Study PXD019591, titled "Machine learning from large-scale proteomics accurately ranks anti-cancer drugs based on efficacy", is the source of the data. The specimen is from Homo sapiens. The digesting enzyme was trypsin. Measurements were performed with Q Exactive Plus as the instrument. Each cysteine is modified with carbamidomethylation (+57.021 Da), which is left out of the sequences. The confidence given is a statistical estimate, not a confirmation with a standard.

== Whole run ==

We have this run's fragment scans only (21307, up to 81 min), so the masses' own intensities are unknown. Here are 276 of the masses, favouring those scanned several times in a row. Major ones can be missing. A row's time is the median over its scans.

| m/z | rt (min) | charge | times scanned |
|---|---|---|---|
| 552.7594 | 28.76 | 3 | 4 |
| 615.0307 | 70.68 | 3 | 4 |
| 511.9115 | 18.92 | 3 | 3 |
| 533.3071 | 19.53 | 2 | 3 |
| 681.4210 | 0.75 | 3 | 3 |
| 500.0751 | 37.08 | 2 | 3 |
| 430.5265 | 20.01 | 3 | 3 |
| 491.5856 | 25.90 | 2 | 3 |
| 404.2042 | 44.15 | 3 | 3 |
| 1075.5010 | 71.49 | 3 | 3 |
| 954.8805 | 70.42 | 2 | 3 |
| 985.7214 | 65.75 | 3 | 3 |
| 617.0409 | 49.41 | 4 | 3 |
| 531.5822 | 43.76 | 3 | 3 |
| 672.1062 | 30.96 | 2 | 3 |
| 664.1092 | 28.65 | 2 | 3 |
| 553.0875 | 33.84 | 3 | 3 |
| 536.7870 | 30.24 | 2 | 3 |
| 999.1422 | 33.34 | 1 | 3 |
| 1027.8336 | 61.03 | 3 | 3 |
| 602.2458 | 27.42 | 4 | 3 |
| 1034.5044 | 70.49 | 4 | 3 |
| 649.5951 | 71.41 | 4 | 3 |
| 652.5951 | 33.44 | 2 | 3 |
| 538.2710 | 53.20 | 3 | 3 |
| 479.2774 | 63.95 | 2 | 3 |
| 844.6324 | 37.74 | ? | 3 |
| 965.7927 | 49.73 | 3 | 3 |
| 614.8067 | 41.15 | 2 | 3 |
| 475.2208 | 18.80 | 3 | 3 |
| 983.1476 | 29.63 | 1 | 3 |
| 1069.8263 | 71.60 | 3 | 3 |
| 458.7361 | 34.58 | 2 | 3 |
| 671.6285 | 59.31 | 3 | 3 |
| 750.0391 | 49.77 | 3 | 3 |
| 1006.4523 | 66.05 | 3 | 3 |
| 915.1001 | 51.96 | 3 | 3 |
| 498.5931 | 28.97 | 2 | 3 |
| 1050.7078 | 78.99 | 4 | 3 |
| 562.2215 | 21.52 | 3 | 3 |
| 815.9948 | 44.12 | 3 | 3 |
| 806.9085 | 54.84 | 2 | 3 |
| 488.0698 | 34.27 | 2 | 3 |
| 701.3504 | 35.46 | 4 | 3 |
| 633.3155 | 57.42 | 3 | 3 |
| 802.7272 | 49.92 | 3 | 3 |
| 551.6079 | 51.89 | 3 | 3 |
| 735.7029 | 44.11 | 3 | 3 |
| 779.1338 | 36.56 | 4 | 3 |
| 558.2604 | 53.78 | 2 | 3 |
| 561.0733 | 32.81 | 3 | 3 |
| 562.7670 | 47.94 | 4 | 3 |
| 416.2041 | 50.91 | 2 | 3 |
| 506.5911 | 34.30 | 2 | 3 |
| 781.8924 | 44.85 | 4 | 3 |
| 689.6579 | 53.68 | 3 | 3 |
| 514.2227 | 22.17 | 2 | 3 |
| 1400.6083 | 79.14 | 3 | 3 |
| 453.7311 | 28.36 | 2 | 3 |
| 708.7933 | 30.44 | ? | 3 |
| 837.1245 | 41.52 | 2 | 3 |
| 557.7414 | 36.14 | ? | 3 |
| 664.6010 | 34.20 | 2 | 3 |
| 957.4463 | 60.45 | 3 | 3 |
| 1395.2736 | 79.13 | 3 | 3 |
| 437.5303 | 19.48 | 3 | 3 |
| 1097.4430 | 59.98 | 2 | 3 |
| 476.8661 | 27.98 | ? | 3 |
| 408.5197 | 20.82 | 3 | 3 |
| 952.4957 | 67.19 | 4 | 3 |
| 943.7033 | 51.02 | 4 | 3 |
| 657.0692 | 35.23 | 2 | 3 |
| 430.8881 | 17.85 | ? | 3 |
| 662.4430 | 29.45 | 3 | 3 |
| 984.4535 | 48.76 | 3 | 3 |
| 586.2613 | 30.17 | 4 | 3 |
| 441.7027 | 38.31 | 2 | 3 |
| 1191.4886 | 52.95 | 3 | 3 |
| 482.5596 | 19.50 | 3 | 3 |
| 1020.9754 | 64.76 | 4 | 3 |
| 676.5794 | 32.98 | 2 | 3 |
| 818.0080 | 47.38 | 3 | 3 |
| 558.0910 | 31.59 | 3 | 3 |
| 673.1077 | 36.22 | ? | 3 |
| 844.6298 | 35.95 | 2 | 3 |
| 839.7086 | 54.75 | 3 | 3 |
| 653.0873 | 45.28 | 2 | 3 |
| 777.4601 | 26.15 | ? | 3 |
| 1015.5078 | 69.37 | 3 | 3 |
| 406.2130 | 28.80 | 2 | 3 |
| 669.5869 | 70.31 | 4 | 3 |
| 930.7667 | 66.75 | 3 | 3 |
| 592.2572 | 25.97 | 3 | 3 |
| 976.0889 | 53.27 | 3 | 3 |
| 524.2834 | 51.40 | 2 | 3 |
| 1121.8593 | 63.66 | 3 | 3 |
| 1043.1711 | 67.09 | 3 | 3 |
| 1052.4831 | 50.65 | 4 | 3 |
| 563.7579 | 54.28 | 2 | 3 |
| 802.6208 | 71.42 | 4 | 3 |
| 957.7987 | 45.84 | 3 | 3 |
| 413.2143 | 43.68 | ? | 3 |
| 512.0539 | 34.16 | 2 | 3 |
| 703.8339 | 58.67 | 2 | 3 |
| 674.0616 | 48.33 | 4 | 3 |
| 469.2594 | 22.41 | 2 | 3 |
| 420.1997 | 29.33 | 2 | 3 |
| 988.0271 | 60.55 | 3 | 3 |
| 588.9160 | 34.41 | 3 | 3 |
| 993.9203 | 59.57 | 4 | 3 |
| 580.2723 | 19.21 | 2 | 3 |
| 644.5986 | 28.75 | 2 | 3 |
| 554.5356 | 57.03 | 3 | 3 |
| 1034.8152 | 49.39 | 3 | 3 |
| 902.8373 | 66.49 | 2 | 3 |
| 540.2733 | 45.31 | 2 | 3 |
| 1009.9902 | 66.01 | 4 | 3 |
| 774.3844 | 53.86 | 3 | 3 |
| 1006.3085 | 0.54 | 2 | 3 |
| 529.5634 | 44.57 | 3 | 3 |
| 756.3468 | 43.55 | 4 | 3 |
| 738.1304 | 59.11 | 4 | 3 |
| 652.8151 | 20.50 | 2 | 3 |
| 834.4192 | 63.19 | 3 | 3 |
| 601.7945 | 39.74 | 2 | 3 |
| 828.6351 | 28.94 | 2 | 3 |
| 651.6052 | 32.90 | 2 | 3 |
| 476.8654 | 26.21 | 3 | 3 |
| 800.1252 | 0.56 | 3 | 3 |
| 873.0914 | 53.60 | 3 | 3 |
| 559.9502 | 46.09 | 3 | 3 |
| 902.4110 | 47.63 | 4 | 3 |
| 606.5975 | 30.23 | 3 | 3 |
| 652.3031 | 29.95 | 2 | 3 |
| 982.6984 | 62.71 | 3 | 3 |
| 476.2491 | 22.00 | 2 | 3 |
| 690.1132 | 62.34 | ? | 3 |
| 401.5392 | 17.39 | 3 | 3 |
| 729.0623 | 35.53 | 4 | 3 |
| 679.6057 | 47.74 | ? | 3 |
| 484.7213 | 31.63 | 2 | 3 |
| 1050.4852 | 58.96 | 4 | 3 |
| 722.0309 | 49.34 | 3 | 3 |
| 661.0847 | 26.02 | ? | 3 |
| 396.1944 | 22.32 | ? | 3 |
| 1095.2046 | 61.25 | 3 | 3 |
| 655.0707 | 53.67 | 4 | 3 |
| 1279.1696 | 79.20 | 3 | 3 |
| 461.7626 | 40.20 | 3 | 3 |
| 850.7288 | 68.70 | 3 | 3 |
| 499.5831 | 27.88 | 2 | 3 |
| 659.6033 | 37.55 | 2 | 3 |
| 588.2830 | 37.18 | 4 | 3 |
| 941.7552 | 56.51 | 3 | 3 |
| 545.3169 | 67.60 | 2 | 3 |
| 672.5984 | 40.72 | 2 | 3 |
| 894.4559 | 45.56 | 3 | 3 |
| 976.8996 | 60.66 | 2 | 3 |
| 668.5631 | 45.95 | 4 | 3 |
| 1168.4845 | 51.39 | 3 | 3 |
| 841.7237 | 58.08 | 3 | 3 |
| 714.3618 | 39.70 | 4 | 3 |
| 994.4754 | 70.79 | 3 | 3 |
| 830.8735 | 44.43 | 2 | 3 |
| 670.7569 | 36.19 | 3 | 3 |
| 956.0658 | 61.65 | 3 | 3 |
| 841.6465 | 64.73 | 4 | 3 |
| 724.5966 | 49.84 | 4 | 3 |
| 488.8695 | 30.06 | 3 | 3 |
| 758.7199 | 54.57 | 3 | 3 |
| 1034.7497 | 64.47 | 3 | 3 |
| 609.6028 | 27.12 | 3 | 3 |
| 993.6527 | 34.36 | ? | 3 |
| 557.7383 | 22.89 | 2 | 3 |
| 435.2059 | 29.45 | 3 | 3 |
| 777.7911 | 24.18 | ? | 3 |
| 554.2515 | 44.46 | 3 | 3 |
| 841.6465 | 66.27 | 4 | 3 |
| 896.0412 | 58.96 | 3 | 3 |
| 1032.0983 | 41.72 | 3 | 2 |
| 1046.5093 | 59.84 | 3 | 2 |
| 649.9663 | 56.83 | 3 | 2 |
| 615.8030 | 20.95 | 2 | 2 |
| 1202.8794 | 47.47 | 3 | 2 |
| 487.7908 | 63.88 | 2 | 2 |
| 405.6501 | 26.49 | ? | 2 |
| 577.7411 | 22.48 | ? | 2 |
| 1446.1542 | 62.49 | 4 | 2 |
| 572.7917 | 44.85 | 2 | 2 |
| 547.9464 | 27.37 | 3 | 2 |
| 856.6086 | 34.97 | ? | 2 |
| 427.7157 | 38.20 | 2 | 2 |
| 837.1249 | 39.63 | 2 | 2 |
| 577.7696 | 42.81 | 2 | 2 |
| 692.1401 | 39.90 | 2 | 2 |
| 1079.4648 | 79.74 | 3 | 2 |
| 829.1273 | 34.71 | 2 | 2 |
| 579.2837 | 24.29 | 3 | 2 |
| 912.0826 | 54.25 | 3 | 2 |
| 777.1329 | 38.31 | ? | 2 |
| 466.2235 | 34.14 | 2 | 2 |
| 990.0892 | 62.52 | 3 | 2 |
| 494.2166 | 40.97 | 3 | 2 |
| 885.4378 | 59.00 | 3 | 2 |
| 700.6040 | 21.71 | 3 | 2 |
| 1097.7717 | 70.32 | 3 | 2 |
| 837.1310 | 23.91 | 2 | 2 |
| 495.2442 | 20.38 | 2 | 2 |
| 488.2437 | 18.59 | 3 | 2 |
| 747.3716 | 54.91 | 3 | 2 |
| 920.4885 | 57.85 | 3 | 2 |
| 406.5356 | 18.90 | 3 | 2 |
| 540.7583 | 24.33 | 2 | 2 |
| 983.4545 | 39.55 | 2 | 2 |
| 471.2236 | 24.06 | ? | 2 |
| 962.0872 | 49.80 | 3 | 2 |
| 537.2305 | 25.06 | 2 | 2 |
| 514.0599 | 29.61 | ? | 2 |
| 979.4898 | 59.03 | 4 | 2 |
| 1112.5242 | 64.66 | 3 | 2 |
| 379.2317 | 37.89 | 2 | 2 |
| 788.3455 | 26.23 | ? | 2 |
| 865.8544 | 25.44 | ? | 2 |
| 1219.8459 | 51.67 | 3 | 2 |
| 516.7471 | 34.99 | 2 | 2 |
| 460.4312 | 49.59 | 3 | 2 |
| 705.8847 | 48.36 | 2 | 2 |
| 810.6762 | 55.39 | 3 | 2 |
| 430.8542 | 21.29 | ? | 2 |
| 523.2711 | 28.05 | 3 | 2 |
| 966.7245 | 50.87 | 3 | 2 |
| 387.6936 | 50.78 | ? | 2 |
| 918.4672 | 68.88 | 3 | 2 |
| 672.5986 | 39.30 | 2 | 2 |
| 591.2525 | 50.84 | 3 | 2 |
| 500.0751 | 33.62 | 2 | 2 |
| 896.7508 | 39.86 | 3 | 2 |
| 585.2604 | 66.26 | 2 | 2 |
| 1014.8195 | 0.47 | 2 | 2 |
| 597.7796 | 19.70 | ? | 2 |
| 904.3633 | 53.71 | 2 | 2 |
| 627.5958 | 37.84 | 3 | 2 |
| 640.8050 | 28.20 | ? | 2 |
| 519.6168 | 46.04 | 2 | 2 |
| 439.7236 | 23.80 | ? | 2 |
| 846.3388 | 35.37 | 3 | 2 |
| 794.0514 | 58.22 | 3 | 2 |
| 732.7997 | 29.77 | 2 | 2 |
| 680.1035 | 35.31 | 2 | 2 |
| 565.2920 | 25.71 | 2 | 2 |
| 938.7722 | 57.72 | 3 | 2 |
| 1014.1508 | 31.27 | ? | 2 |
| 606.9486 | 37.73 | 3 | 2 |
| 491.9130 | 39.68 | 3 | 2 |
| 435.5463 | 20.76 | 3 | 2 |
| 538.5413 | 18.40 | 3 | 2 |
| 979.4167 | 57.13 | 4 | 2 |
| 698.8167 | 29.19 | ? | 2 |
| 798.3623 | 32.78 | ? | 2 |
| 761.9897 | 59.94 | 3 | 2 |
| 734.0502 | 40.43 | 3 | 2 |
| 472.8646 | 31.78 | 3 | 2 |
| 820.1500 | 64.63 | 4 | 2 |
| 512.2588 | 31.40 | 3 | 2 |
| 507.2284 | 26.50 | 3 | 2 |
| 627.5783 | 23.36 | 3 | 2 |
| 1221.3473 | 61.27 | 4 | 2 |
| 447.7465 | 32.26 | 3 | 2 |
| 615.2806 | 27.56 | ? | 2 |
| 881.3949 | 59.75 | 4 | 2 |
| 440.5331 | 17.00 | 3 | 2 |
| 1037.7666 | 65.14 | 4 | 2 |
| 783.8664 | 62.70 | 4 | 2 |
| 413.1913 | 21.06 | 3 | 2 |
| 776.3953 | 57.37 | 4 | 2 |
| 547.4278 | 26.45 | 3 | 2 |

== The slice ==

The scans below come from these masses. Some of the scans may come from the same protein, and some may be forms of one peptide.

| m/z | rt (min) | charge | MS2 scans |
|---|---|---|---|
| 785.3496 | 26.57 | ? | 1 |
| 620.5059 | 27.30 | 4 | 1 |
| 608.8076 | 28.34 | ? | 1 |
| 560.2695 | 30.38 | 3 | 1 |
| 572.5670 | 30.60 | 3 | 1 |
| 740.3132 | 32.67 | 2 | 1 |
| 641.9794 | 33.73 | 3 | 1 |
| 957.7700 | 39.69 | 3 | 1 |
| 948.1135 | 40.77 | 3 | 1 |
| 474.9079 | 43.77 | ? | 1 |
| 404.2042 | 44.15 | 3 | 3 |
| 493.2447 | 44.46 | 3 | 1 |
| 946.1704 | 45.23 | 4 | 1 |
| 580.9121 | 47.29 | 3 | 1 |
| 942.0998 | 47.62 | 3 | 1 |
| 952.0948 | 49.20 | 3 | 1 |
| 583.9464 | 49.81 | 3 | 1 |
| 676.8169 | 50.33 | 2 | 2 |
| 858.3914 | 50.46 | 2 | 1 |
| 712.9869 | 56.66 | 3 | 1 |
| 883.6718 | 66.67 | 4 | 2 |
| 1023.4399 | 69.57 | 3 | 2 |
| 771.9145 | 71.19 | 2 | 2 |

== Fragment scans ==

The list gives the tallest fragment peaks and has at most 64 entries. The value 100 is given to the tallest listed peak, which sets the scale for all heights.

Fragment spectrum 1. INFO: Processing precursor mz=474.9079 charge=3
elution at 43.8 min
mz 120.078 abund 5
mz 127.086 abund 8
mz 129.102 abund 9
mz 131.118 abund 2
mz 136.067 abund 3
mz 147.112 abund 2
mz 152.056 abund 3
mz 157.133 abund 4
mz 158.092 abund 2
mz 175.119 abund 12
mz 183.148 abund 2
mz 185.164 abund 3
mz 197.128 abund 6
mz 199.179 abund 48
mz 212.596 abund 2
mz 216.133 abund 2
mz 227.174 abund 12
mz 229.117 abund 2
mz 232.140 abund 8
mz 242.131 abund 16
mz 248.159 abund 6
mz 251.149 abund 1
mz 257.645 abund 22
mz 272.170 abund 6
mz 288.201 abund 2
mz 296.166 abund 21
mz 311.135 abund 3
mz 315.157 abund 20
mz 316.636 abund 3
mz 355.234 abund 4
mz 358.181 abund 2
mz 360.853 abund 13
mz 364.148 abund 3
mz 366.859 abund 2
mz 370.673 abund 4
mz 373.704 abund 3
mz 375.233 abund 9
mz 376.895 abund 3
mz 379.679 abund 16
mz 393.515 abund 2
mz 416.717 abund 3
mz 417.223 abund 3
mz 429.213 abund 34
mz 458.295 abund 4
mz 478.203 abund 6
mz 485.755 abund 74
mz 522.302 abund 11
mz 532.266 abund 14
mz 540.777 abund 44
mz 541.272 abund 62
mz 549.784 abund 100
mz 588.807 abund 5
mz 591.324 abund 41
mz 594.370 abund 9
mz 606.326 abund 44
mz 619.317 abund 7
Best candidate: LLQLVEDRGS(+79.97)GR
ID confidence: 99%
Runners-up: none in contention
Fragment matches: 175.12 -> y1 | 232.14 -> y2 | 364.15 -> y6^2+ | 478.20 -> y8^2+ | 227.17 -> b2 | 355.23 -> b3 | 158.09 -> y1-17 | 358.18 -> y4-98 | 257.65 -> y5-98^2+ | 315.16 -> y6-98^2+ | 379.68 -> y7-98^2+ | 429.21 -> y8-98^2+ | 485.76 -> y9-98^2+ | 549.78 -> y10-98^2+ | 606.33 -> y11-98^2+ | 199.18 -> a2 | 229.12 -> int. VE

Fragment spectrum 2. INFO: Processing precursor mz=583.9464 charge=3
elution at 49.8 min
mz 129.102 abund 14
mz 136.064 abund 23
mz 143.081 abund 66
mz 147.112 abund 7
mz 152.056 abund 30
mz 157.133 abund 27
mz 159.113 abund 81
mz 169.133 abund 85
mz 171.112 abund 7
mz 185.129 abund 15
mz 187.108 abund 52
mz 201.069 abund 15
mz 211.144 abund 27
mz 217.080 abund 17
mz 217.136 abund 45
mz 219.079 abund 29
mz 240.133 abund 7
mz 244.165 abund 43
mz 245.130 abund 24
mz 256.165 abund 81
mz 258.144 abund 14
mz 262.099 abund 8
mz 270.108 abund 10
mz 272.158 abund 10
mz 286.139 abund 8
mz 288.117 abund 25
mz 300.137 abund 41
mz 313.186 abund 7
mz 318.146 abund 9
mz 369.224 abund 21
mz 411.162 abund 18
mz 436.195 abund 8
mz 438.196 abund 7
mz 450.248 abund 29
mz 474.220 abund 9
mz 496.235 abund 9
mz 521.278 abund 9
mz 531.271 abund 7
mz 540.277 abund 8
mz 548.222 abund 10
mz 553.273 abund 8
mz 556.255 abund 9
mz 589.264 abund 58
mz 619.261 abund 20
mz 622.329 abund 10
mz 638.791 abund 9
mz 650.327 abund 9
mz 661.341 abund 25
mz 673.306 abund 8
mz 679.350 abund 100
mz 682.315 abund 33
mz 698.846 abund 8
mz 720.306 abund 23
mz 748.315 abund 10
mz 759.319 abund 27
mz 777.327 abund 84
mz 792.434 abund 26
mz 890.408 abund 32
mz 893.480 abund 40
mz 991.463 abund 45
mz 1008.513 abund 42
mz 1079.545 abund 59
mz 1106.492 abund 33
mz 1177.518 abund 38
Best candidate: AALMSVADTLGTAHS(+79.97)PK
ID confidence: 99%
Runners-up: none in contention
Fragment matches: 147.11 -> y1 | 244.17 -> y2 | 411.16 -> y3 | 548.22 -> y4 | 619.26 -> y5 | 720.31 -> y6 | 777.33 -> y7 | 890.41 -> y8 | 991.46 -> y9 | 496.24 -> y9^2+ | 1106.49 -> y10 | 1177.52 -> y11 | 589.26 -> y11^2+ | 682.32 -> y13^2+ | 143.08 -> b2 | 256.17 -> b3 | 129.10 -> y1-18 | 313.19 -> y3-98 | 450.25 -> y4-98 | 521.28 -> y5-98 | 622.33 -> y6-98 | 679.35 -> y7-98 | 759.32 -> y7-18 | 792.43 -> y8-98 | 893.48 -> y9-98 | 1008.51 -> y10-98 | 1079.55 -> y11-98 | 540.28 -> y11-98^2+ | 673.31 -> y13-18^2+ | 698.85 -> y14-98^2+ | 157.13 -> int. AL-28 | 159.11 -> int. SV-28 | 171.11 -> int. VA | 185.13 -> int. AL | 187.11 -> int. SV | 201.07 -> int. MS-18 | 217.08 -> int. DT | 217.14 -> int. LM-28 | 219.08 -> int. MS | 240.13 -> int. SVA-18 | 245.13 -> int. LM | 258.14 -> int. SVA | 270.11 -> int. ADT-18 | 272.16 -> int. TLG | 286.14 -> int. VAD | 288.12 -> int. ADT | 300.14 -> int. MSV-18 | 318.15 -> int. MSV

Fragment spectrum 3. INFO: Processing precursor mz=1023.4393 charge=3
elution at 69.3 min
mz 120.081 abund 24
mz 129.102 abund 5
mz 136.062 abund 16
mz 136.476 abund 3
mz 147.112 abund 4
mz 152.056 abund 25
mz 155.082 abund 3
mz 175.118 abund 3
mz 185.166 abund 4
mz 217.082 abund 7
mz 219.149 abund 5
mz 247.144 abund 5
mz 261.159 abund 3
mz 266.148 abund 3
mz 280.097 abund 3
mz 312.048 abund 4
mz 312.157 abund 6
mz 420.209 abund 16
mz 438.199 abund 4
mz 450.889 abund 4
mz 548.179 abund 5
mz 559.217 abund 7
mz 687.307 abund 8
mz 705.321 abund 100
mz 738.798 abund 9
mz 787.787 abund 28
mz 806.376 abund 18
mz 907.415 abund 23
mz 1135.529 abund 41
Best candidate: ESLS(+79.97)GDTGSLSCDNALFVIDTTPGMSADK
ID confidence: 25%
Runners-up: ESLSGDTGS(+79.97)LSCDNALFVIDTTPGMSADK, probability 25%; ESLSGDTGSLS(+79.97)CDNALFVIDTTPGMSADK, probability 20%; ESLSGDT(+79.97)GSLSCDNALFVIDTTPGMSADK, probability 15%; something else, probability 15%
The site of the modification is ambiguous.
Fragment matches (top candidate): 147.11 -> y1 | 420.21 -> y4 | 705.32 -> y7 | 806.38 -> y8 | 907.42 -> y9 | 1135.53 -> y11 | 217.08 -> b2 | 129.10 -> y1-18 | 687.31 -> y7-18 | 312.16 -> b3-18 | 155.08 -> int. PG | 219.15 -> int. FV-28 | 247.14 -> int. FV | 261.16 -> int. LF | 559.22 -> int. PGMSAD | 120.08 -> imm(F)

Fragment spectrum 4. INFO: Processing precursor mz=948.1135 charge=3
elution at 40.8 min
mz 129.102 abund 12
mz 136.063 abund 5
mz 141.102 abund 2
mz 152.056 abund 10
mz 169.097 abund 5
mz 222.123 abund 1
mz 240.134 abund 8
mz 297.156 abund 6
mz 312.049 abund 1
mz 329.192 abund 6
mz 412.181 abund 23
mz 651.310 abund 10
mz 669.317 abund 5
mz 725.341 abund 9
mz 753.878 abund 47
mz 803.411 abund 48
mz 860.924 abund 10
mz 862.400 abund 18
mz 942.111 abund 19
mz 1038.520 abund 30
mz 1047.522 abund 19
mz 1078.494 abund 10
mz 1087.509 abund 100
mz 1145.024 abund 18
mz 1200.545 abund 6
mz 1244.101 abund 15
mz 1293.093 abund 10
Best candidate: EKPAQDPLY(+79.97)DVPNASGGQAGGPQRPGR
ID confidence: 90%
Runners-up: none in contention
Fragment matches: 329.19 -> y3 | 753.88 -> y16^2+ | 803.41 -> y17^2+ | 860.92 -> y18^2+ | 1087.51 -> y21^2+ | 1145.02 -> y22^2+ | 1293.09 -> y25^2+ | 862.40 -> y25^3+ | 669.32 -> b6 | 1078.49 -> y21-18^2+ | 1200.55 -> y23-17^2+ | 240.13 -> b2-18 | 169.10 -> b3-18^2+ | 651.31 -> b6-18 | 942.11 -> precursor-18^3+ | 297.16 -> int. PAQ | 412.18 -> int. PAQD

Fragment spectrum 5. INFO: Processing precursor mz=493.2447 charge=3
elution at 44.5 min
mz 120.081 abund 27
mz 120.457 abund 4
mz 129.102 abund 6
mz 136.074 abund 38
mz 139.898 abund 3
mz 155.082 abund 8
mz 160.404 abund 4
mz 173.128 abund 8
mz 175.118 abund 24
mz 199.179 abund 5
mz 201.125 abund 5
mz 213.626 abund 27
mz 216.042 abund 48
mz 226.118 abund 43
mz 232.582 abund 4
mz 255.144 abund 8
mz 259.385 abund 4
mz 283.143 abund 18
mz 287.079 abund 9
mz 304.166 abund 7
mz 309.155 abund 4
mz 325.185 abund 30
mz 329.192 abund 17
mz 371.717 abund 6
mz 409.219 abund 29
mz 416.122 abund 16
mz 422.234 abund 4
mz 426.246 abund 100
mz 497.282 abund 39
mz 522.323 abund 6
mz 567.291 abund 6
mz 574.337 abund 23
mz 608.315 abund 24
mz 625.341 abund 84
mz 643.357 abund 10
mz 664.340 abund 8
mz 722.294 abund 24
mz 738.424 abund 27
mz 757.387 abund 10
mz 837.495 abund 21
Best candidate: YAT(+79.97)PQVIQAPGPR
ID confidence: 95%
Runners-up: none in contention
Fragment matches: 175.12 -> y1 | 329.19 -> y3 | 426.25 -> y4 | 213.63 -> y4^2+ | 497.28 -> y5 | 625.34 -> y6 | 738.42 -> y7 | 837.50 -> y8 | 416.12 -> b3 | 255.14 -> y2-17 | 409.22 -> y4-17 | 608.32 -> y6-17 | 722.29 -> b6-18 | 155.08 -> int. PG | 226.12 -> int. PQ | 325.19 -> int. PQV | 136.07 -> imm(Y)

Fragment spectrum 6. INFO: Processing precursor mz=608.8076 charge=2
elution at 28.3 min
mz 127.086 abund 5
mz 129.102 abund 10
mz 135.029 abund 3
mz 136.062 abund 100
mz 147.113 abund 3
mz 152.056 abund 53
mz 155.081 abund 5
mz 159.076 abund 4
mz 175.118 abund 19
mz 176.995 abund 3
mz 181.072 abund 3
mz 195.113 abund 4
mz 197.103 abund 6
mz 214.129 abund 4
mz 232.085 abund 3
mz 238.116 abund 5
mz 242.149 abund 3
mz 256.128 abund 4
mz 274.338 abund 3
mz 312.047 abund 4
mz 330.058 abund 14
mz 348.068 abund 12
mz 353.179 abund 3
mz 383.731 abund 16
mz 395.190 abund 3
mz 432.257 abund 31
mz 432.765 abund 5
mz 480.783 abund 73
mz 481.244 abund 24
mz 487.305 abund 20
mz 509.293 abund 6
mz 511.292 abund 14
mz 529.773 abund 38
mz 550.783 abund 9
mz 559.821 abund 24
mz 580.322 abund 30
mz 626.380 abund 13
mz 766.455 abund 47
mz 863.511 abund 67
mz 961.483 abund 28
Best candidate: TGPPPIS(+79.97)PSKR
ID confidence: 98%
Runners-up: none in contention
Fragment matches: 175.12 -> y1 | 487.31 -> y4 | 961.48 -> y8 | 481.24 -> y8^2+ | 529.77 -> y9^2+ | 159.08 -> b2 | 256.13 -> b3 | 353.18 -> b4 | 766.46 -> y7-98 | 383.73 -> y7-98^2+ | 863.51 -> y8-98 | 432.26 -> y8-98^2+ | 480.78 -> y9-98^2+ | 509.29 -> y10-98^2+ | 238.12 -> b3-18 | 559.82 -> precursor-98^2+ | 127.09 -> int. GP-28 | 155.08 -> int. GP | 195.11 -> int. PP

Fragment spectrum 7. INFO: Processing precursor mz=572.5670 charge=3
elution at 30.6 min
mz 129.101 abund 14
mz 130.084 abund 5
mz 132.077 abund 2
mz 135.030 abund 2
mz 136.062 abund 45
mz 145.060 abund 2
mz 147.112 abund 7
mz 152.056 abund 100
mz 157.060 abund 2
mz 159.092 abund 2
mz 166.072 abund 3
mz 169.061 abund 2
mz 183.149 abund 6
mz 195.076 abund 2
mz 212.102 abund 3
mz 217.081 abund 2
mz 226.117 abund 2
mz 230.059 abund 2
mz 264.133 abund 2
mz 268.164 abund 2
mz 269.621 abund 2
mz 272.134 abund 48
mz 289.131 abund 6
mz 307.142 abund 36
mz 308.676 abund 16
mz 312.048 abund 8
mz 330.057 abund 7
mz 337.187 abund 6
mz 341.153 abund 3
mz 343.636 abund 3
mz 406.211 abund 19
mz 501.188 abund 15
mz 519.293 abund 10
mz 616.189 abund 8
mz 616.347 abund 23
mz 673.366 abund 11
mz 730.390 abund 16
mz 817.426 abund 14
Best candidate: RDS(+79.97)CQGDSGGPLVCK
ID confidence: 99%
Runners-up: none in contention
Fragment matches: 147.11 -> y1 | 307.14 -> y2 | 406.21 -> y3 | 519.29 -> y4 | 616.35 -> y5 | 308.68 -> y5^2+ | 673.37 -> y6 | 337.19 -> y6^2+ | 730.39 -> y7 | 817.43 -> y8 | 272.13 -> b2 | 129.10 -> y1-18 | 130.08 -> y1-17 | 289.13 -> y2-18 | 341.15 -> b3-98 | 501.19 -> b4-98 | 343.64 -> b6-98^2+ | 145.06 -> int. SG | 212.10 -> int. GGP | 268.16 -> int. GPL

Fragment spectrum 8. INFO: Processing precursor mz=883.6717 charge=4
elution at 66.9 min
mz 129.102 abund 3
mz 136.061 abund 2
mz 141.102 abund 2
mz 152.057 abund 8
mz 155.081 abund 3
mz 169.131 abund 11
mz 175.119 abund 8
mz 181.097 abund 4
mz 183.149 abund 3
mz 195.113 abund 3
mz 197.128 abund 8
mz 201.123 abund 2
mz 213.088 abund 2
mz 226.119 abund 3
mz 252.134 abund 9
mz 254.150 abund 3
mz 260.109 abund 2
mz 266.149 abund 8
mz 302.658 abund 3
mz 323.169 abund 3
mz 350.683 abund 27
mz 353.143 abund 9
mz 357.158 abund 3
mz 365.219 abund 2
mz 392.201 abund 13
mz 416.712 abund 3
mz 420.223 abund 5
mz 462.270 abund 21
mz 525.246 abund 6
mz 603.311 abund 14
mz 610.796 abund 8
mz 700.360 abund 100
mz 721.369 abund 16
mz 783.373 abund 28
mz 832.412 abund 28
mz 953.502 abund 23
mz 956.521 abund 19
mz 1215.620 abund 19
Best candidate: GAMPPAPVPAGTPAPPGPATMMPDGTLGLT(+79.97)PPTTER
ID confidence: 90%
Runners-up: none in contention
Fragment matches: 175.12 -> y1 | 603.31 -> y5 | 700.36 -> y6 | 350.68 -> y6^2+ | 260.11 -> b3 | 357.16 -> b4 | 525.25 -> b6 | 721.37 -> b8 | 1215.62 -> b14 | 392.20 -> y7-98^2+ | 953.50 -> y9-98 | 155.08 -> int. PG | 195.11 -> int. PP | 197.13 -> int. PV | 213.09 -> int. PD | 226.12 -> int. PAG | 252.13 -> int. PPG | 266.15 -> int. PPA | 323.17 -> int. APPG | 365.22 -> int. PAPV | 420.22 -> int. PAPPG | 462.27 -> int. PPAPV

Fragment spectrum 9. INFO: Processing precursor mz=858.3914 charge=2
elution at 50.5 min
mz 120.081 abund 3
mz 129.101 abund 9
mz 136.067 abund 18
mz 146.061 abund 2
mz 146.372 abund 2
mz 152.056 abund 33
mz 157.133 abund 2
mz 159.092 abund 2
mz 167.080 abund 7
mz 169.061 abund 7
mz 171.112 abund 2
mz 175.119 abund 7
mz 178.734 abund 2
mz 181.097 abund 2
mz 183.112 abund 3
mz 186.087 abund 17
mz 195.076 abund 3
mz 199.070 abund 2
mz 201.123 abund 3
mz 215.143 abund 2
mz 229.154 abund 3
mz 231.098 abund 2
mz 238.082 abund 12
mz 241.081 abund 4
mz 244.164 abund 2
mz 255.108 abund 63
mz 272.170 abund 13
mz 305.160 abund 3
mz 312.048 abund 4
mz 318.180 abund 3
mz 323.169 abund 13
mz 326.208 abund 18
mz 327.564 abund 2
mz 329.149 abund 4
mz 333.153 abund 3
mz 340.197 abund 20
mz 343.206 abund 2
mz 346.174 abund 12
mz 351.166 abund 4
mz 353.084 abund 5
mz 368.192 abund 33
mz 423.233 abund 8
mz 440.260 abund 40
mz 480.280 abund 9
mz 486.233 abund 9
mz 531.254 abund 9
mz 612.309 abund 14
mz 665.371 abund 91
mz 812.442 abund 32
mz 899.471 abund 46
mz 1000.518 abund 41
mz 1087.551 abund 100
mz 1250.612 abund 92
Best candidate: GQS(+79.97)IYSTSFPQPAPR
ID confidence: 99%
Runners-up: none in contention
Fragment matches: 175.12 -> y1 | 272.17 -> y2 | 343.21 -> y3 | 440.26 -> y4 | 665.37 -> y6 | 812.44 -> y7 | 899.47 -> y8 | 1000.52 -> y9 | 1087.55 -> y10 | 1250.61 -> y11 | 186.09 -> b2 | 353.08 -> b3 | 423.23 -> y4-17 | 169.06 -> b2-17 | 255.11 -> b3-98 | 368.19 -> b4-98 | 531.25 -> b5-98 | 323.17 -> int. PQP | 120.08 -> imm(F)

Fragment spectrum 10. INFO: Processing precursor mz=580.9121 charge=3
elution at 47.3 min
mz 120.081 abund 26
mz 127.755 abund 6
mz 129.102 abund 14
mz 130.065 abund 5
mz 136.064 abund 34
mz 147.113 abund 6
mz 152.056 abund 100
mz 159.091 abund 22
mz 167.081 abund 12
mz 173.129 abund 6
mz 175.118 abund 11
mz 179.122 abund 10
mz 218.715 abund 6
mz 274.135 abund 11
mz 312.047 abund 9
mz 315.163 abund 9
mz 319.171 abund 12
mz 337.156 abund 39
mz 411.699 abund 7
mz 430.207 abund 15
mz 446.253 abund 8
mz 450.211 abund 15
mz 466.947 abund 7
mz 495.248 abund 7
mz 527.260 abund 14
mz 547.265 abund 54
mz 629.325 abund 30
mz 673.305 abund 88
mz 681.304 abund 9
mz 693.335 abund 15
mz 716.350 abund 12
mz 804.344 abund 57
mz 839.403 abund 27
Best candidate: FPQGPPSQMGS(+79.97)PMGSR
ID confidence: 99%
Runners-up: none in contention
Fragment matches: 175.12 -> y1 | 319.17 -> y3 | 450.21 -> y4 | 547.27 -> y5 | 274.14 -> y5^2+ | 430.21 -> b4 | 527.26 -> b5 | 839.40 -> b8 | 673.31 -> y7-98 | 337.16 -> y7-98^2+ | 804.34 -> y8-98 | 693.34 -> b7-18 | 120.08 -> imm(F)

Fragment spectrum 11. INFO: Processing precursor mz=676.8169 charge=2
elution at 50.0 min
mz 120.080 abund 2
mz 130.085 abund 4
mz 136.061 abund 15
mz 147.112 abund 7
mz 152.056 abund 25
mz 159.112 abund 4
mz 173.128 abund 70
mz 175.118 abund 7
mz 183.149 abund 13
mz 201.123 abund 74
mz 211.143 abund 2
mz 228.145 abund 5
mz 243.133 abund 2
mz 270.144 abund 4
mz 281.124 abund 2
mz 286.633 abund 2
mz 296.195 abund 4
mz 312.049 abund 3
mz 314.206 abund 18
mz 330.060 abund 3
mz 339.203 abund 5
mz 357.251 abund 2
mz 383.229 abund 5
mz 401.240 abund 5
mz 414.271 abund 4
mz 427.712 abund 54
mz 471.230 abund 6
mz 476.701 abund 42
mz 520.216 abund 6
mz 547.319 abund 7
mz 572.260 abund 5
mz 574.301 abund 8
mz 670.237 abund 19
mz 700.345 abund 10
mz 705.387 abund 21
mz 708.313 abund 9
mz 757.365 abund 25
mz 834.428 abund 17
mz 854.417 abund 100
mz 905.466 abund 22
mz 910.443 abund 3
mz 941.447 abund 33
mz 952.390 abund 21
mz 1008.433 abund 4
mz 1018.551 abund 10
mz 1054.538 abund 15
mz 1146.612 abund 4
Best candidate: SILSPGGS(+79.97)CGPIK
ID confidence: 99%
Runners-up: none in contention
Fragment matches: 147.11 -> y1 | 357.25 -> y3 | 414.27 -> y4 | 574.30 -> y5 | 952.39 -> y9 | 476.70 -> y9^2+ | 520.22 -> y10^2+ | 201.12 -> b2 | 314.21 -> b3 | 401.24 -> b4 | 130.09 -> y1-17 | 700.35 -> y7-98 | 757.37 -> y8-98 | 854.42 -> y9-98 | 427.71 -> y9-98^2+ | 941.45 -> y10-98 | 471.23 -> y10-98^2+ | 1054.54 -> y11-98 | 296.20 -> b3-18 | 383.23 -> b4-18 | 173.13 -> a2 | 183.15 -> int. PI-28 | 211.14 -> int. PI

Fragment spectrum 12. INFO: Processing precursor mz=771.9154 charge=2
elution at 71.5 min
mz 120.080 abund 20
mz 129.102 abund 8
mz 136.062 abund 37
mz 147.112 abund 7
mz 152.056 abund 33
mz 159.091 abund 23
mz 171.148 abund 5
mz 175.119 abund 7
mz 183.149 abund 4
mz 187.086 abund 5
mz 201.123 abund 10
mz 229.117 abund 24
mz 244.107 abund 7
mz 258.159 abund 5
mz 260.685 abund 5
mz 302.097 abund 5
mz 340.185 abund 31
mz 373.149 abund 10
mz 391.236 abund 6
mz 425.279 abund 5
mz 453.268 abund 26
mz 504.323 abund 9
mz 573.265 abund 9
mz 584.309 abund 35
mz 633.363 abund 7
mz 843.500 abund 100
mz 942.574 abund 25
Best candidate: LDEGWVPLEIMIK
ID confidence: 99%
Runners-up: none in contention
Fragment matches: 147.11 -> y1 | 391.24 -> y3 | 504.32 -> y4 | 633.36 -> y5 | 843.50 -> y7 | 942.57 -> y8 | 229.12 -> b2 | 129.10 -> y1-18 | 201.12 -> a2 | 244.11 -> int. GW | 302.10 -> int. DEG | 340.19 -> int. PLE | 373.15 -> int. EGW | 453.27 -> int. PLEI | 584.31 -> int. PLEIM | 159.09 -> imm(W)

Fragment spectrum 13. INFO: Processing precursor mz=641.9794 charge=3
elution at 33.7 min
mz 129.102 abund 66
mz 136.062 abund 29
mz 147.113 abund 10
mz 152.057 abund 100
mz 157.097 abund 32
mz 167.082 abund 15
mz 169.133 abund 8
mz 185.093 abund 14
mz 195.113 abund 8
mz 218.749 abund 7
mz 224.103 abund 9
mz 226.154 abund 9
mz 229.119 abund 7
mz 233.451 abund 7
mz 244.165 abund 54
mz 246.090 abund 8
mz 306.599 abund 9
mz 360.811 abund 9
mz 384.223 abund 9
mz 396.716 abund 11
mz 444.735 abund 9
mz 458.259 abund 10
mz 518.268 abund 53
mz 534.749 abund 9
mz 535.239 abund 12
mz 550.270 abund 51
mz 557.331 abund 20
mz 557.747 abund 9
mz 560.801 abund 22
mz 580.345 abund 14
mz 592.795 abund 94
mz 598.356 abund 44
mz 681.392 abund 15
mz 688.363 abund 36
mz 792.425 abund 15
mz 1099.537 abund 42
Best candidate: KTEVVMNSQQT(+79.97)PVGTPK
ID confidence: 85%
Runners-up: something else, probability 15%
Fragment matches: 147.11 -> y1 | 244.17 -> y2 | 598.36 -> y6 | 458.26 -> b4 | 557.33 -> b5 | 688.36 -> b6 | 129.10 -> y1-18 | 226.15 -> y2-18 | 384.22 -> y4-18 | 580.35 -> y6-18 | 681.39 -> y7-98

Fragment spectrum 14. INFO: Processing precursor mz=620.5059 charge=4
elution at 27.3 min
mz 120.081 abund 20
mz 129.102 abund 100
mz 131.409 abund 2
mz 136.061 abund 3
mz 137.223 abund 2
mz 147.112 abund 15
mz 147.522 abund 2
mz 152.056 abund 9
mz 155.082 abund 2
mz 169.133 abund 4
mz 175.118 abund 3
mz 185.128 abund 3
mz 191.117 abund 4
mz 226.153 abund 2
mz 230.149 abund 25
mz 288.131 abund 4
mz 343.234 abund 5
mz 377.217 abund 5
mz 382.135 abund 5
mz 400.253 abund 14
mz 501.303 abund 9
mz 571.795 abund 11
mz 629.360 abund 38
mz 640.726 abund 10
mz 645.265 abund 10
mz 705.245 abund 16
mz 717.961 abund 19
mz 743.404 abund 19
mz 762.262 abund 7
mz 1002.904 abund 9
Best candidate: TKFAS(+79.97)DDEHDEHDENGATGPVK
ID confidence: 90%
Runners-up: none in contention
Fragment matches: 147.11 -> y1 | 343.23 -> y3 | 400.25 -> y4 | 501.30 -> y5 | 629.36 -> y7 | 743.40 -> y8 | 230.15 -> b2 | 377.22 -> b3 | 129.10 -> y1-18 | 1002.90 -> y19-98^2+ | 155.08 -> int. GP | 382.14 -> int. DEH | 120.08 -> imm(F)

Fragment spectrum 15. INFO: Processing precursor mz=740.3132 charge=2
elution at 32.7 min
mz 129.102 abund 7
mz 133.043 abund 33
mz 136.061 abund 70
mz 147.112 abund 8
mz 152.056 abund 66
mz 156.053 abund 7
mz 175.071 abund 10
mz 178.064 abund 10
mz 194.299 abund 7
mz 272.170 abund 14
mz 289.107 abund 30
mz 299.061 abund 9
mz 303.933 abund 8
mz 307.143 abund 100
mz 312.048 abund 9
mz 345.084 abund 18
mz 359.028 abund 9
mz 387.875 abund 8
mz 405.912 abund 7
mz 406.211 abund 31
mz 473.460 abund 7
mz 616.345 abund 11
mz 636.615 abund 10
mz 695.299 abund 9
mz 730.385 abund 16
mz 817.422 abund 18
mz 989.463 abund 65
Compared with scan 7, this peptide measures about 236.07 Da lighter. Recurring here: scan 7's y1, y2, y3, y5, y7 and y8.
Best candidate: DSCQGDSGGPLVCK
ID confidence: 99%
Runners-up: none in contention
Fragment matches: 147.11 -> y1 | 307.14 -> y2 | 406.21 -> y3 | 616.35 -> y5 | 730.39 -> y7 | 817.42 -> y8 | 989.46 -> y10 | 129.10 -> y1-18 | 345.08 -> b3-18 | 175.07 -> a2 | 133.04 -> imm(C(cam))

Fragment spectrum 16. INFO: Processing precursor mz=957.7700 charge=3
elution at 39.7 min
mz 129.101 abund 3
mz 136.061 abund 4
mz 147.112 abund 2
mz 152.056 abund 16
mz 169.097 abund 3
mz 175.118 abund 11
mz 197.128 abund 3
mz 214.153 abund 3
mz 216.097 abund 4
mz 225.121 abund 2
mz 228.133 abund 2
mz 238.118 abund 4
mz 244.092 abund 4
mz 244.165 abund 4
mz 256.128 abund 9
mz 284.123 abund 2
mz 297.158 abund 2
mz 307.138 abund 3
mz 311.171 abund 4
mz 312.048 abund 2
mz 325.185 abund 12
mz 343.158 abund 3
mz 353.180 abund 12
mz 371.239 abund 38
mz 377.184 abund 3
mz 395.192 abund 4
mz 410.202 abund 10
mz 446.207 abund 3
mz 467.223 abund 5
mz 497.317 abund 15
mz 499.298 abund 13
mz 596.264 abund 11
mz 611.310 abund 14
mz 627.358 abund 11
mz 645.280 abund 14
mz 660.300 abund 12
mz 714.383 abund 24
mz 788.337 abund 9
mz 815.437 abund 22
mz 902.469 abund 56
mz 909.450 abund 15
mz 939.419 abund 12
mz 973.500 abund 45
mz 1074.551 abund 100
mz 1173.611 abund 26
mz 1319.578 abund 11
Best candidate: QLSTSSDS(+79.97)PAPASSSSQVTASTSQQPVR
ID confidence: 45%
Runners-up: QLS(+79.97)TSSDSPAPASSSSQVTASTSQQPVR, probability 20%; QLSTSS(+79.97)DSPAPASSSSQVTASTSQQPVR, probability 10%; QLSTS(+79.97)SDSPAPASSSSQVTASTSQQPVR, probability 10%; something else, probability 15%
The site of the modification is ambiguous.
Fragment matches (top candidate): 175.12 -> y1 | 371.24 -> y3 | 499.30 -> y4 | 627.36 -> y5 | 714.38 -> y6 | 815.44 -> y7 | 902.47 -> y8 | 973.50 -> y9 | 1074.55 -> y10 | 1173.61 -> y11 | 909.45 -> y18^2+ | 225.12 -> b2-17 | 311.17 -> b3-18 | 788.34 -> b8-98 | 214.15 -> a2 | 169.10 -> int. PA | 197.13 -> int. PV | 216.10 -> int. SQ | 228.13 -> int. QV | 238.12 -> int. PAS-18 | 256.13 -> int. PAS | 325.19 -> int. QPV | 343.16 -> int. PASS

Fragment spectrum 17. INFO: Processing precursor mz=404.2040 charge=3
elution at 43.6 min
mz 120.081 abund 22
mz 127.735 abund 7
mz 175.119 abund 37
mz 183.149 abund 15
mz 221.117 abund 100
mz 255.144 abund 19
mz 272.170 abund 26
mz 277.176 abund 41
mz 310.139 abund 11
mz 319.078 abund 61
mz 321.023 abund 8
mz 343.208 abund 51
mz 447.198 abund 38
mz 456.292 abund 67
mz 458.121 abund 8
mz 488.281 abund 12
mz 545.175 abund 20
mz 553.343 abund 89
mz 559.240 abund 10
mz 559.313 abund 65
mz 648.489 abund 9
Best candidate: HT(+79.97)PELPLAPR
ID confidence: 99%
Runners-up: none in contention
Fragment matches: 175.12 -> y1 | 272.17 -> y2 | 343.21 -> y3 | 456.29 -> y4 | 553.34 -> y5 | 277.18 -> y5^2+ | 319.08 -> b2 | 545.18 -> b4 | 255.14 -> y2-17 | 488.28 -> y9-98^2+ | 447.20 -> b4-98

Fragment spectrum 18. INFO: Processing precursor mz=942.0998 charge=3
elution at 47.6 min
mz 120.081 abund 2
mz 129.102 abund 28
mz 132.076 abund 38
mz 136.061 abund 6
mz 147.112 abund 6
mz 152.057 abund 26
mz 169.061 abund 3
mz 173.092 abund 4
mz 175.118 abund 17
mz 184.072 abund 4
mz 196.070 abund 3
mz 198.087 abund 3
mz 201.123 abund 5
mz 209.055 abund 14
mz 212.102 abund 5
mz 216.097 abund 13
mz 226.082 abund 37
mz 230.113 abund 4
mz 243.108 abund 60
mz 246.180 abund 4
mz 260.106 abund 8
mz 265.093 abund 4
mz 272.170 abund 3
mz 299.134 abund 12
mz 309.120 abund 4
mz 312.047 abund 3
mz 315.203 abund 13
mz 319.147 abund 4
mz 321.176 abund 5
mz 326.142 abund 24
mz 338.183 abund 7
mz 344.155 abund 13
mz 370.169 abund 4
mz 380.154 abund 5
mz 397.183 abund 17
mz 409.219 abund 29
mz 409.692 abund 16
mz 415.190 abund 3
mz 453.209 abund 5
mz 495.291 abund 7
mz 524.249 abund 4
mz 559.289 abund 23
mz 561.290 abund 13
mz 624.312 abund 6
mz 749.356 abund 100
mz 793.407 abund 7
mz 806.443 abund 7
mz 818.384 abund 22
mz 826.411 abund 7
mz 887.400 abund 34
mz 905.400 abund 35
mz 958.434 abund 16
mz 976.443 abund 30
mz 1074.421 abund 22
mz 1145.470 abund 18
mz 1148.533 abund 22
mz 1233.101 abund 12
Best candidate: NQTALDALHAQTVSQTAASS(+79.97)PQDAYR
ID confidence: 98%
Runners-up: none in contention
Fragment matches: 175.12 -> y1 | 338.18 -> y2 | 409.22 -> y3 | 524.25 -> y4 | 749.36 -> y6 | 1074.42 -> y9 | 1145.47 -> y10 | 243.11 -> b2 | 344.16 -> b3 | 415.19 -> b4 | 818.38 -> y7-98 | 409.69 -> y7-98^2+ | 905.40 -> y8-98 | 453.21 -> y8-98^2+ | 976.44 -> y9-98 | 1148.53 -> y11-98 | 226.08 -> b2-17 | 326.14 -> b3-18 | 397.18 -> b4-18 | 624.31 -> b12-17^2+ | 173.09 -> int. TA | 198.09 -> int. SQ-18 | 201.12 -> int. TV | 212.10 -> int. QT-18 | 216.10 -> int. SQ | 230.11 -> int. QT

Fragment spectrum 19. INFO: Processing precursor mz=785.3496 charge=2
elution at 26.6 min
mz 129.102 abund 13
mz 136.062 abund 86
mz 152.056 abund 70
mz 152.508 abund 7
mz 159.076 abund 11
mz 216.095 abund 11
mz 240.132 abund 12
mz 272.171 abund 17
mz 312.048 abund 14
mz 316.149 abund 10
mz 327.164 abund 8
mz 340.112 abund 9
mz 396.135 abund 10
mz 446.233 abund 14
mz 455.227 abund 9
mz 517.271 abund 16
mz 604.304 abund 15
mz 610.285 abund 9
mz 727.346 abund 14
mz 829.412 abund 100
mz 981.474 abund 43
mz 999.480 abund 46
Best candidate: ASVSQTS(+79.97)PQSASSPR
ID confidence: 90%
Runners-up: ASVSQT(+79.97)SPQSASSPR, probability 10%
The site of the modification is ambiguous.
Fragment matches (top candidate): 272.17 -> y2 | 446.23 -> y4 | 517.27 -> y5 | 604.30 -> y6 | 829.41 -> y8 | 159.08 -> b2 | 999.48 -> y10-98 | 240.13 -> b3-18 | 327.16 -> b4-18 | 455.23 -> b5-18 | 216.10 -> int. SQ

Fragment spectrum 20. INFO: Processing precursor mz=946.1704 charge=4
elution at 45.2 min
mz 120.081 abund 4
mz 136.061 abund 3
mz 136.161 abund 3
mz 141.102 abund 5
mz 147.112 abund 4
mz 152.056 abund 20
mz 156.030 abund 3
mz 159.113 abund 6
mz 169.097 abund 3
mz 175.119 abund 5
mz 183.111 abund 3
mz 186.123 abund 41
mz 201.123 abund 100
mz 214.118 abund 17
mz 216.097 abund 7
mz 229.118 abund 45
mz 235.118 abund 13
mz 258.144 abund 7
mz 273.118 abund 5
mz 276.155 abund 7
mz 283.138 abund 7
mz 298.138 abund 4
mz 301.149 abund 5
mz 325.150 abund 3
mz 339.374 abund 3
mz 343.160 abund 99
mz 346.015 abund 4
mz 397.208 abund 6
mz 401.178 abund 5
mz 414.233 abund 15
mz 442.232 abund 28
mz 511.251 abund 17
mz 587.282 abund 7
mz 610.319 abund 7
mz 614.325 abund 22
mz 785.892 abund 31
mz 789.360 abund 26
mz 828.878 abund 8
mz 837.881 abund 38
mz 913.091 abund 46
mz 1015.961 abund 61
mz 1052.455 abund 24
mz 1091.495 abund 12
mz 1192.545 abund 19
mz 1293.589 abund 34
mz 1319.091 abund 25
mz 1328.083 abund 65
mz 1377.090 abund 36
Best candidate: DINVSVGSQQPDTKDS(+79.97)PVCPHFTTNGNENSSIEK
ID confidence: 50%
Runners-up: DINVSVGS(+79.97)QQPDTKDSPVCPHFTTNGNENSSIEK, probability 15%; DINVS(+79.97)VGSQQPDTKDSPVCPHFTTNGNENSSIEK, probability 15%; DINVSVGSQQPDT(+79.97)KDSPVCPHFTTNGNENSSIEK, probability 5%
The site of the modification is ambiguous.
Fragment matches (top candidate): 147.11 -> y1 | 276.16 -> y2 | 1091.50 -> y10 | 1192.55 -> y11 | 1293.59 -> y12 | 789.36 -> y14^2+ | 837.88 -> y15^2+ | 1015.96 -> y18^2+ | 229.12 -> b2 | 343.16 -> b3 | 442.23 -> b4 | 258.14 -> y2-18 | 828.88 -> y15-18^2+ | 325.15 -> b3-18 | 511.25 -> b5-18 | 610.32 -> b6-18 | 201.12 -> a2 | 414.23 -> a4 | 186.12 -> int. NV-28 | 214.12 -> int. NV | 216.10 -> int. SQ | 235.12 -> int. PH | 273.12 -> int. GSQ | 283.14 -> int. NVS-18 | 301.15 -> int. NVS | 401.18 -> int. GSQQ | 120.08 -> imm(F)

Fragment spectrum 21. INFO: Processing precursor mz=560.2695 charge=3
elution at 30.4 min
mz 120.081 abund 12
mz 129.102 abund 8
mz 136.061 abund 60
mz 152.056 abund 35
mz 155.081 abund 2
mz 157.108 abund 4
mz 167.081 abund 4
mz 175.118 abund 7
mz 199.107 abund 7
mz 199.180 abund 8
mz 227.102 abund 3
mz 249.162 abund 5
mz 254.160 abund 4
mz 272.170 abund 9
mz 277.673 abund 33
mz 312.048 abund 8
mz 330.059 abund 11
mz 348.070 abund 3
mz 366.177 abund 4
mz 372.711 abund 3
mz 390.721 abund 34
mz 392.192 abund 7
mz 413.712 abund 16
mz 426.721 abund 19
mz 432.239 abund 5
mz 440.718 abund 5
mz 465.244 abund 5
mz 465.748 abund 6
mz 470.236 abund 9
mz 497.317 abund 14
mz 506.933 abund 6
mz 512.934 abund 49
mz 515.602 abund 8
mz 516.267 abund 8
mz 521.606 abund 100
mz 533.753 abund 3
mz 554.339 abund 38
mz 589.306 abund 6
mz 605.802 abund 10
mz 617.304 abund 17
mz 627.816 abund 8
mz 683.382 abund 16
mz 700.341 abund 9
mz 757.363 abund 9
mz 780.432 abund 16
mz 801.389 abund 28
Best candidate: RPESFTT(+79.97)PEGPKPR
ID confidence: 90%
Runners-up: RPESFT(+79.97)TPEGPKPR, probability 5%
The site of the modification is ambiguous.
Fragment matches (top candidate): 175.12 -> y1 | 272.17 -> y2 | 497.32 -> y4 | 249.16 -> y4^2+ | 554.34 -> y5 | 277.67 -> y5^2+ | 683.38 -> y6 | 780.43 -> y7 | 390.72 -> y7^2+ | 254.16 -> b2 | 470.24 -> b4 | 617.30 -> b5 | 157.11 -> y1-18 | 432.24 -> y8-98^2+ | 366.18 -> b3-17 | 700.34 -> b6-18 | 801.39 -> b7-98 | 589.31 -> a5 | 120.08 -> imm(F)

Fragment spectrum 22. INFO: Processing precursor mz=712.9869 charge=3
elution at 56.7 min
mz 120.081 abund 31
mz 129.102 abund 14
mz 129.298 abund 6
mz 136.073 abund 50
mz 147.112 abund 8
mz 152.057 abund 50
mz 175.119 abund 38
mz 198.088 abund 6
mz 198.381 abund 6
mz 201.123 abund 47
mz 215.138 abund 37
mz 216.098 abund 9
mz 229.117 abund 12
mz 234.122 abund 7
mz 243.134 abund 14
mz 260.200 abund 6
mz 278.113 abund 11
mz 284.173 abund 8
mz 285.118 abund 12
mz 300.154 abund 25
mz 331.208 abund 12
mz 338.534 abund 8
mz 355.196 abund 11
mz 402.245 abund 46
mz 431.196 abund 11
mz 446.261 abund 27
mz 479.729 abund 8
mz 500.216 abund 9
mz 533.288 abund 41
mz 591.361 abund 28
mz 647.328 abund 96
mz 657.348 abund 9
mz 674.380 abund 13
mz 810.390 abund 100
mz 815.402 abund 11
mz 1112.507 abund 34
Best candidate: LEGMLSQS(+79.97)VSSQYNMAGVR
ID confidence: 55%
Runners-up: LEGMLS(+79.97)QSVSSQYNMAGVR, probability 35%; LEGMLSQSVS(+79.97)SQYNMAGVR, probability 5%
The site of the modification is ambiguous.
Fragment matches (top candidate): 175.12 -> y1 | 331.21 -> y3 | 402.25 -> y4 | 533.29 -> y5 | 647.33 -> y6 | 810.39 -> y7 | 1112.51 -> y10 | 243.13 -> b2 | 300.15 -> b3 | 431.20 -> b4 | 215.14 -> a2 | 198.09 -> int. SQ-18 | 201.12 -> int. LS | 216.10 -> int. SQ | 278.11 -> int. YN | 136.07 -> imm(Y)

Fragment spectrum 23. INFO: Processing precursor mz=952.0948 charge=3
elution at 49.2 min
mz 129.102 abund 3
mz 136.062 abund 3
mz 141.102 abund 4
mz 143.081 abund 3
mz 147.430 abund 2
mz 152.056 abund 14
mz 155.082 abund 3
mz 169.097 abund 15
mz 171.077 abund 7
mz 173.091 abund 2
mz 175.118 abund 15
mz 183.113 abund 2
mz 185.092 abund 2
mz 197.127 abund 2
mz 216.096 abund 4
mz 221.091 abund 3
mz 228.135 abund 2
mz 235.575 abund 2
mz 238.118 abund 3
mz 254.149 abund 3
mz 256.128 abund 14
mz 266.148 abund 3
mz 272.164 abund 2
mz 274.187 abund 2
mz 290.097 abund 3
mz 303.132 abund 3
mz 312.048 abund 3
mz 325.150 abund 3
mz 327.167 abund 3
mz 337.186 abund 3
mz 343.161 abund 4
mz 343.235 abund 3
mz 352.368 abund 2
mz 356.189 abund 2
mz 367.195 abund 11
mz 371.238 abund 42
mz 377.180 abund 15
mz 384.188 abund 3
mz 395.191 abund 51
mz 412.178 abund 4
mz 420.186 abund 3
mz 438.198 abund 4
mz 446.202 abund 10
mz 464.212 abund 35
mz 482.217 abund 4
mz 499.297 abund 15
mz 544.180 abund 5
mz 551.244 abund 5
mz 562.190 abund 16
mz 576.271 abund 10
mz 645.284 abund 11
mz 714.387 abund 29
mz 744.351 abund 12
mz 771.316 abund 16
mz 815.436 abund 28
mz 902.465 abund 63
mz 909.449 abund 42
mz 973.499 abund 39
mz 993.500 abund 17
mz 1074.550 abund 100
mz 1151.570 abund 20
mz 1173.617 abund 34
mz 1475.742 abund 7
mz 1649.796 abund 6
Best candidate: (-17.03)-QLS(+79.97)TSSDSPAPASSSSQVTASTSQQPVR
ID confidence: 55%
Runners-up: (-17.03)-QLSTSSDS(+79.97)PAPASSSSQVTASTSQQPVR, probability 25%; (-17.03)-QLST(+79.97)SSDSPAPASSSSQVTASTSQQPVR, probability 10%; (-17.03)-QLSTS(+79.97)SDSPAPASSSSQVTASTSQQPVR, probability 5%
The site of the modification is ambiguous.
Fragment matches (top candidate): 175.12 -> y1 | 274.19 -> y2 | 371.24 -> y3 | 499.30 -> y4 | 714.39 -> y6 | 815.44 -> y7 | 902.47 -> y8 | 973.50 -> y9 | 1074.55 -> y10 | 1173.62 -> y11 | 1475.74 -> y14 | 1649.80 -> y16 | 909.45 -> y18^2+ | 993.50 -> y20^2+ | 395.19 -> b4-98 | 482.22 -> b5-98 | 562.19 -> b5-18 | 771.32 -> b8-98 | 197.13 -> a2 | 141.10 -> int. PA-28 | 155.08 -> int. TA-18 | 169.10 -> int. PA | 173.09 -> int. TA | 185.09 -> int. SP | 216.10 -> int. SQ | 228.14 -> int. QV | 238.12 -> int. SPA-18 | 256.13 -> int. SPA | 266.15 -> int. PAP | 290.10 -> int. SSD | 327.17 -> int. APAS | 337.19 -> int. PAPA | 343.16 -> int. PASS

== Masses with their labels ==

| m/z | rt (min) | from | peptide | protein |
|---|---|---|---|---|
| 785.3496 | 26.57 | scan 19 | ASVSQTS(+79.97)PQSASSPR (site uncertain) | RB1CC1 |
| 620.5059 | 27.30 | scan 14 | TKFAS(+79.97)DDEHDEHDENGATGPVK | SSB |
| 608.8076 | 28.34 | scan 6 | TGPPPIS(+79.97)PSKR | VGLL4 |
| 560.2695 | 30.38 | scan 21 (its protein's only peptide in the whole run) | RPESFTT(+79.97)PEGPKPR (site uncertain) | SLBP (rests on one peptide) |
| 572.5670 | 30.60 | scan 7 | RDS(+79.97)CQGDSGGPLVCK | TPSB2 (or a close relative) |
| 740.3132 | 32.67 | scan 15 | DSCQGDSGGPLVCK | TPSB2 (or a close relative) |
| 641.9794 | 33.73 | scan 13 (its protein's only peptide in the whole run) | KTEVVMNSQQT(+79.97)PVGTPK | PALM (rests on one peptide) |
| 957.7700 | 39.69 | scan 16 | QLSTSSDS(+79.97)PAPASSSSQVTASTSQQPVR (site uncertain) | KANSL1 |
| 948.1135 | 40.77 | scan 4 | EKPAQDPLY(+79.97)DVPNASGGQAGGPQRPGR | RIN1 |
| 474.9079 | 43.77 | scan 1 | LLQLVEDRGS(+79.97)GR | DDX5 |
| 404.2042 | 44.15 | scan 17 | HT(+79.97)PELPLAPR | NCOR2 |
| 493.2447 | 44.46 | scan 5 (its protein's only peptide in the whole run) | YAT(+79.97)PQVIQAPGPR | TNK2 (rests on one peptide) |
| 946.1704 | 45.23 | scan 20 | DINVSVGSQQPDTKDS(+79.97)PVCPHFTTNGNENSSIEK (site uncertain) | LRBA |
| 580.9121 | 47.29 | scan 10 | FPQGPPSQMGS(+79.97)PMGSR | PSPC1 |
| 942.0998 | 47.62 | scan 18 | NQTALDALHAQTVSQTAASS(+79.97)PQDAYR | DOT1L |
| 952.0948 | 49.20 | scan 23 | (-17.03)-QLS(+79.97)TSSDSPAPASSSSQVTASTSQQPVR (site uncertain) | KANSL1 |
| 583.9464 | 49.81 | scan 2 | AALMSVADTLGTAHS(+79.97)PK | IRF2BPL |
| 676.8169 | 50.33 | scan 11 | SILSPGGS(+79.97)CGPIK | GTF2I |
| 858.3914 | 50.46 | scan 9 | GQS(+79.97)IYSTSFPQPAPR | TMIGD2 (or a close relative) |
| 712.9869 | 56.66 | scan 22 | LEGMLSQS(+79.97)VSSQYNMAGVR (site uncertain) | CLNS1A |
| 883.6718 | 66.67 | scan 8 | GAMPPAPVPAGTPAPPGPATMMPDGTLGLT(+79.97)PPTTER | NONO |
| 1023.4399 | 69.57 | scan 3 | ESLS(+79.97)GDTGSLSCDNALFVIDTTPGMSADK (site uncertain) | DNTTIP2 |
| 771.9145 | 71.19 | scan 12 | LDEGWVPLEIMIK | SSB |

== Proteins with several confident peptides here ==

- Scans 7 and 15: 2 peptides of Tryptase beta-2 (TPSB2, P20231). These scans cover residues 217-231 of its 275 residues. Each could also come from a close relative.
- Scans 12 and 14: 2 peptides of Lupus La protein (SSB, P05455). These scans cover residues 42-54 and 362-383 of its 408 residues.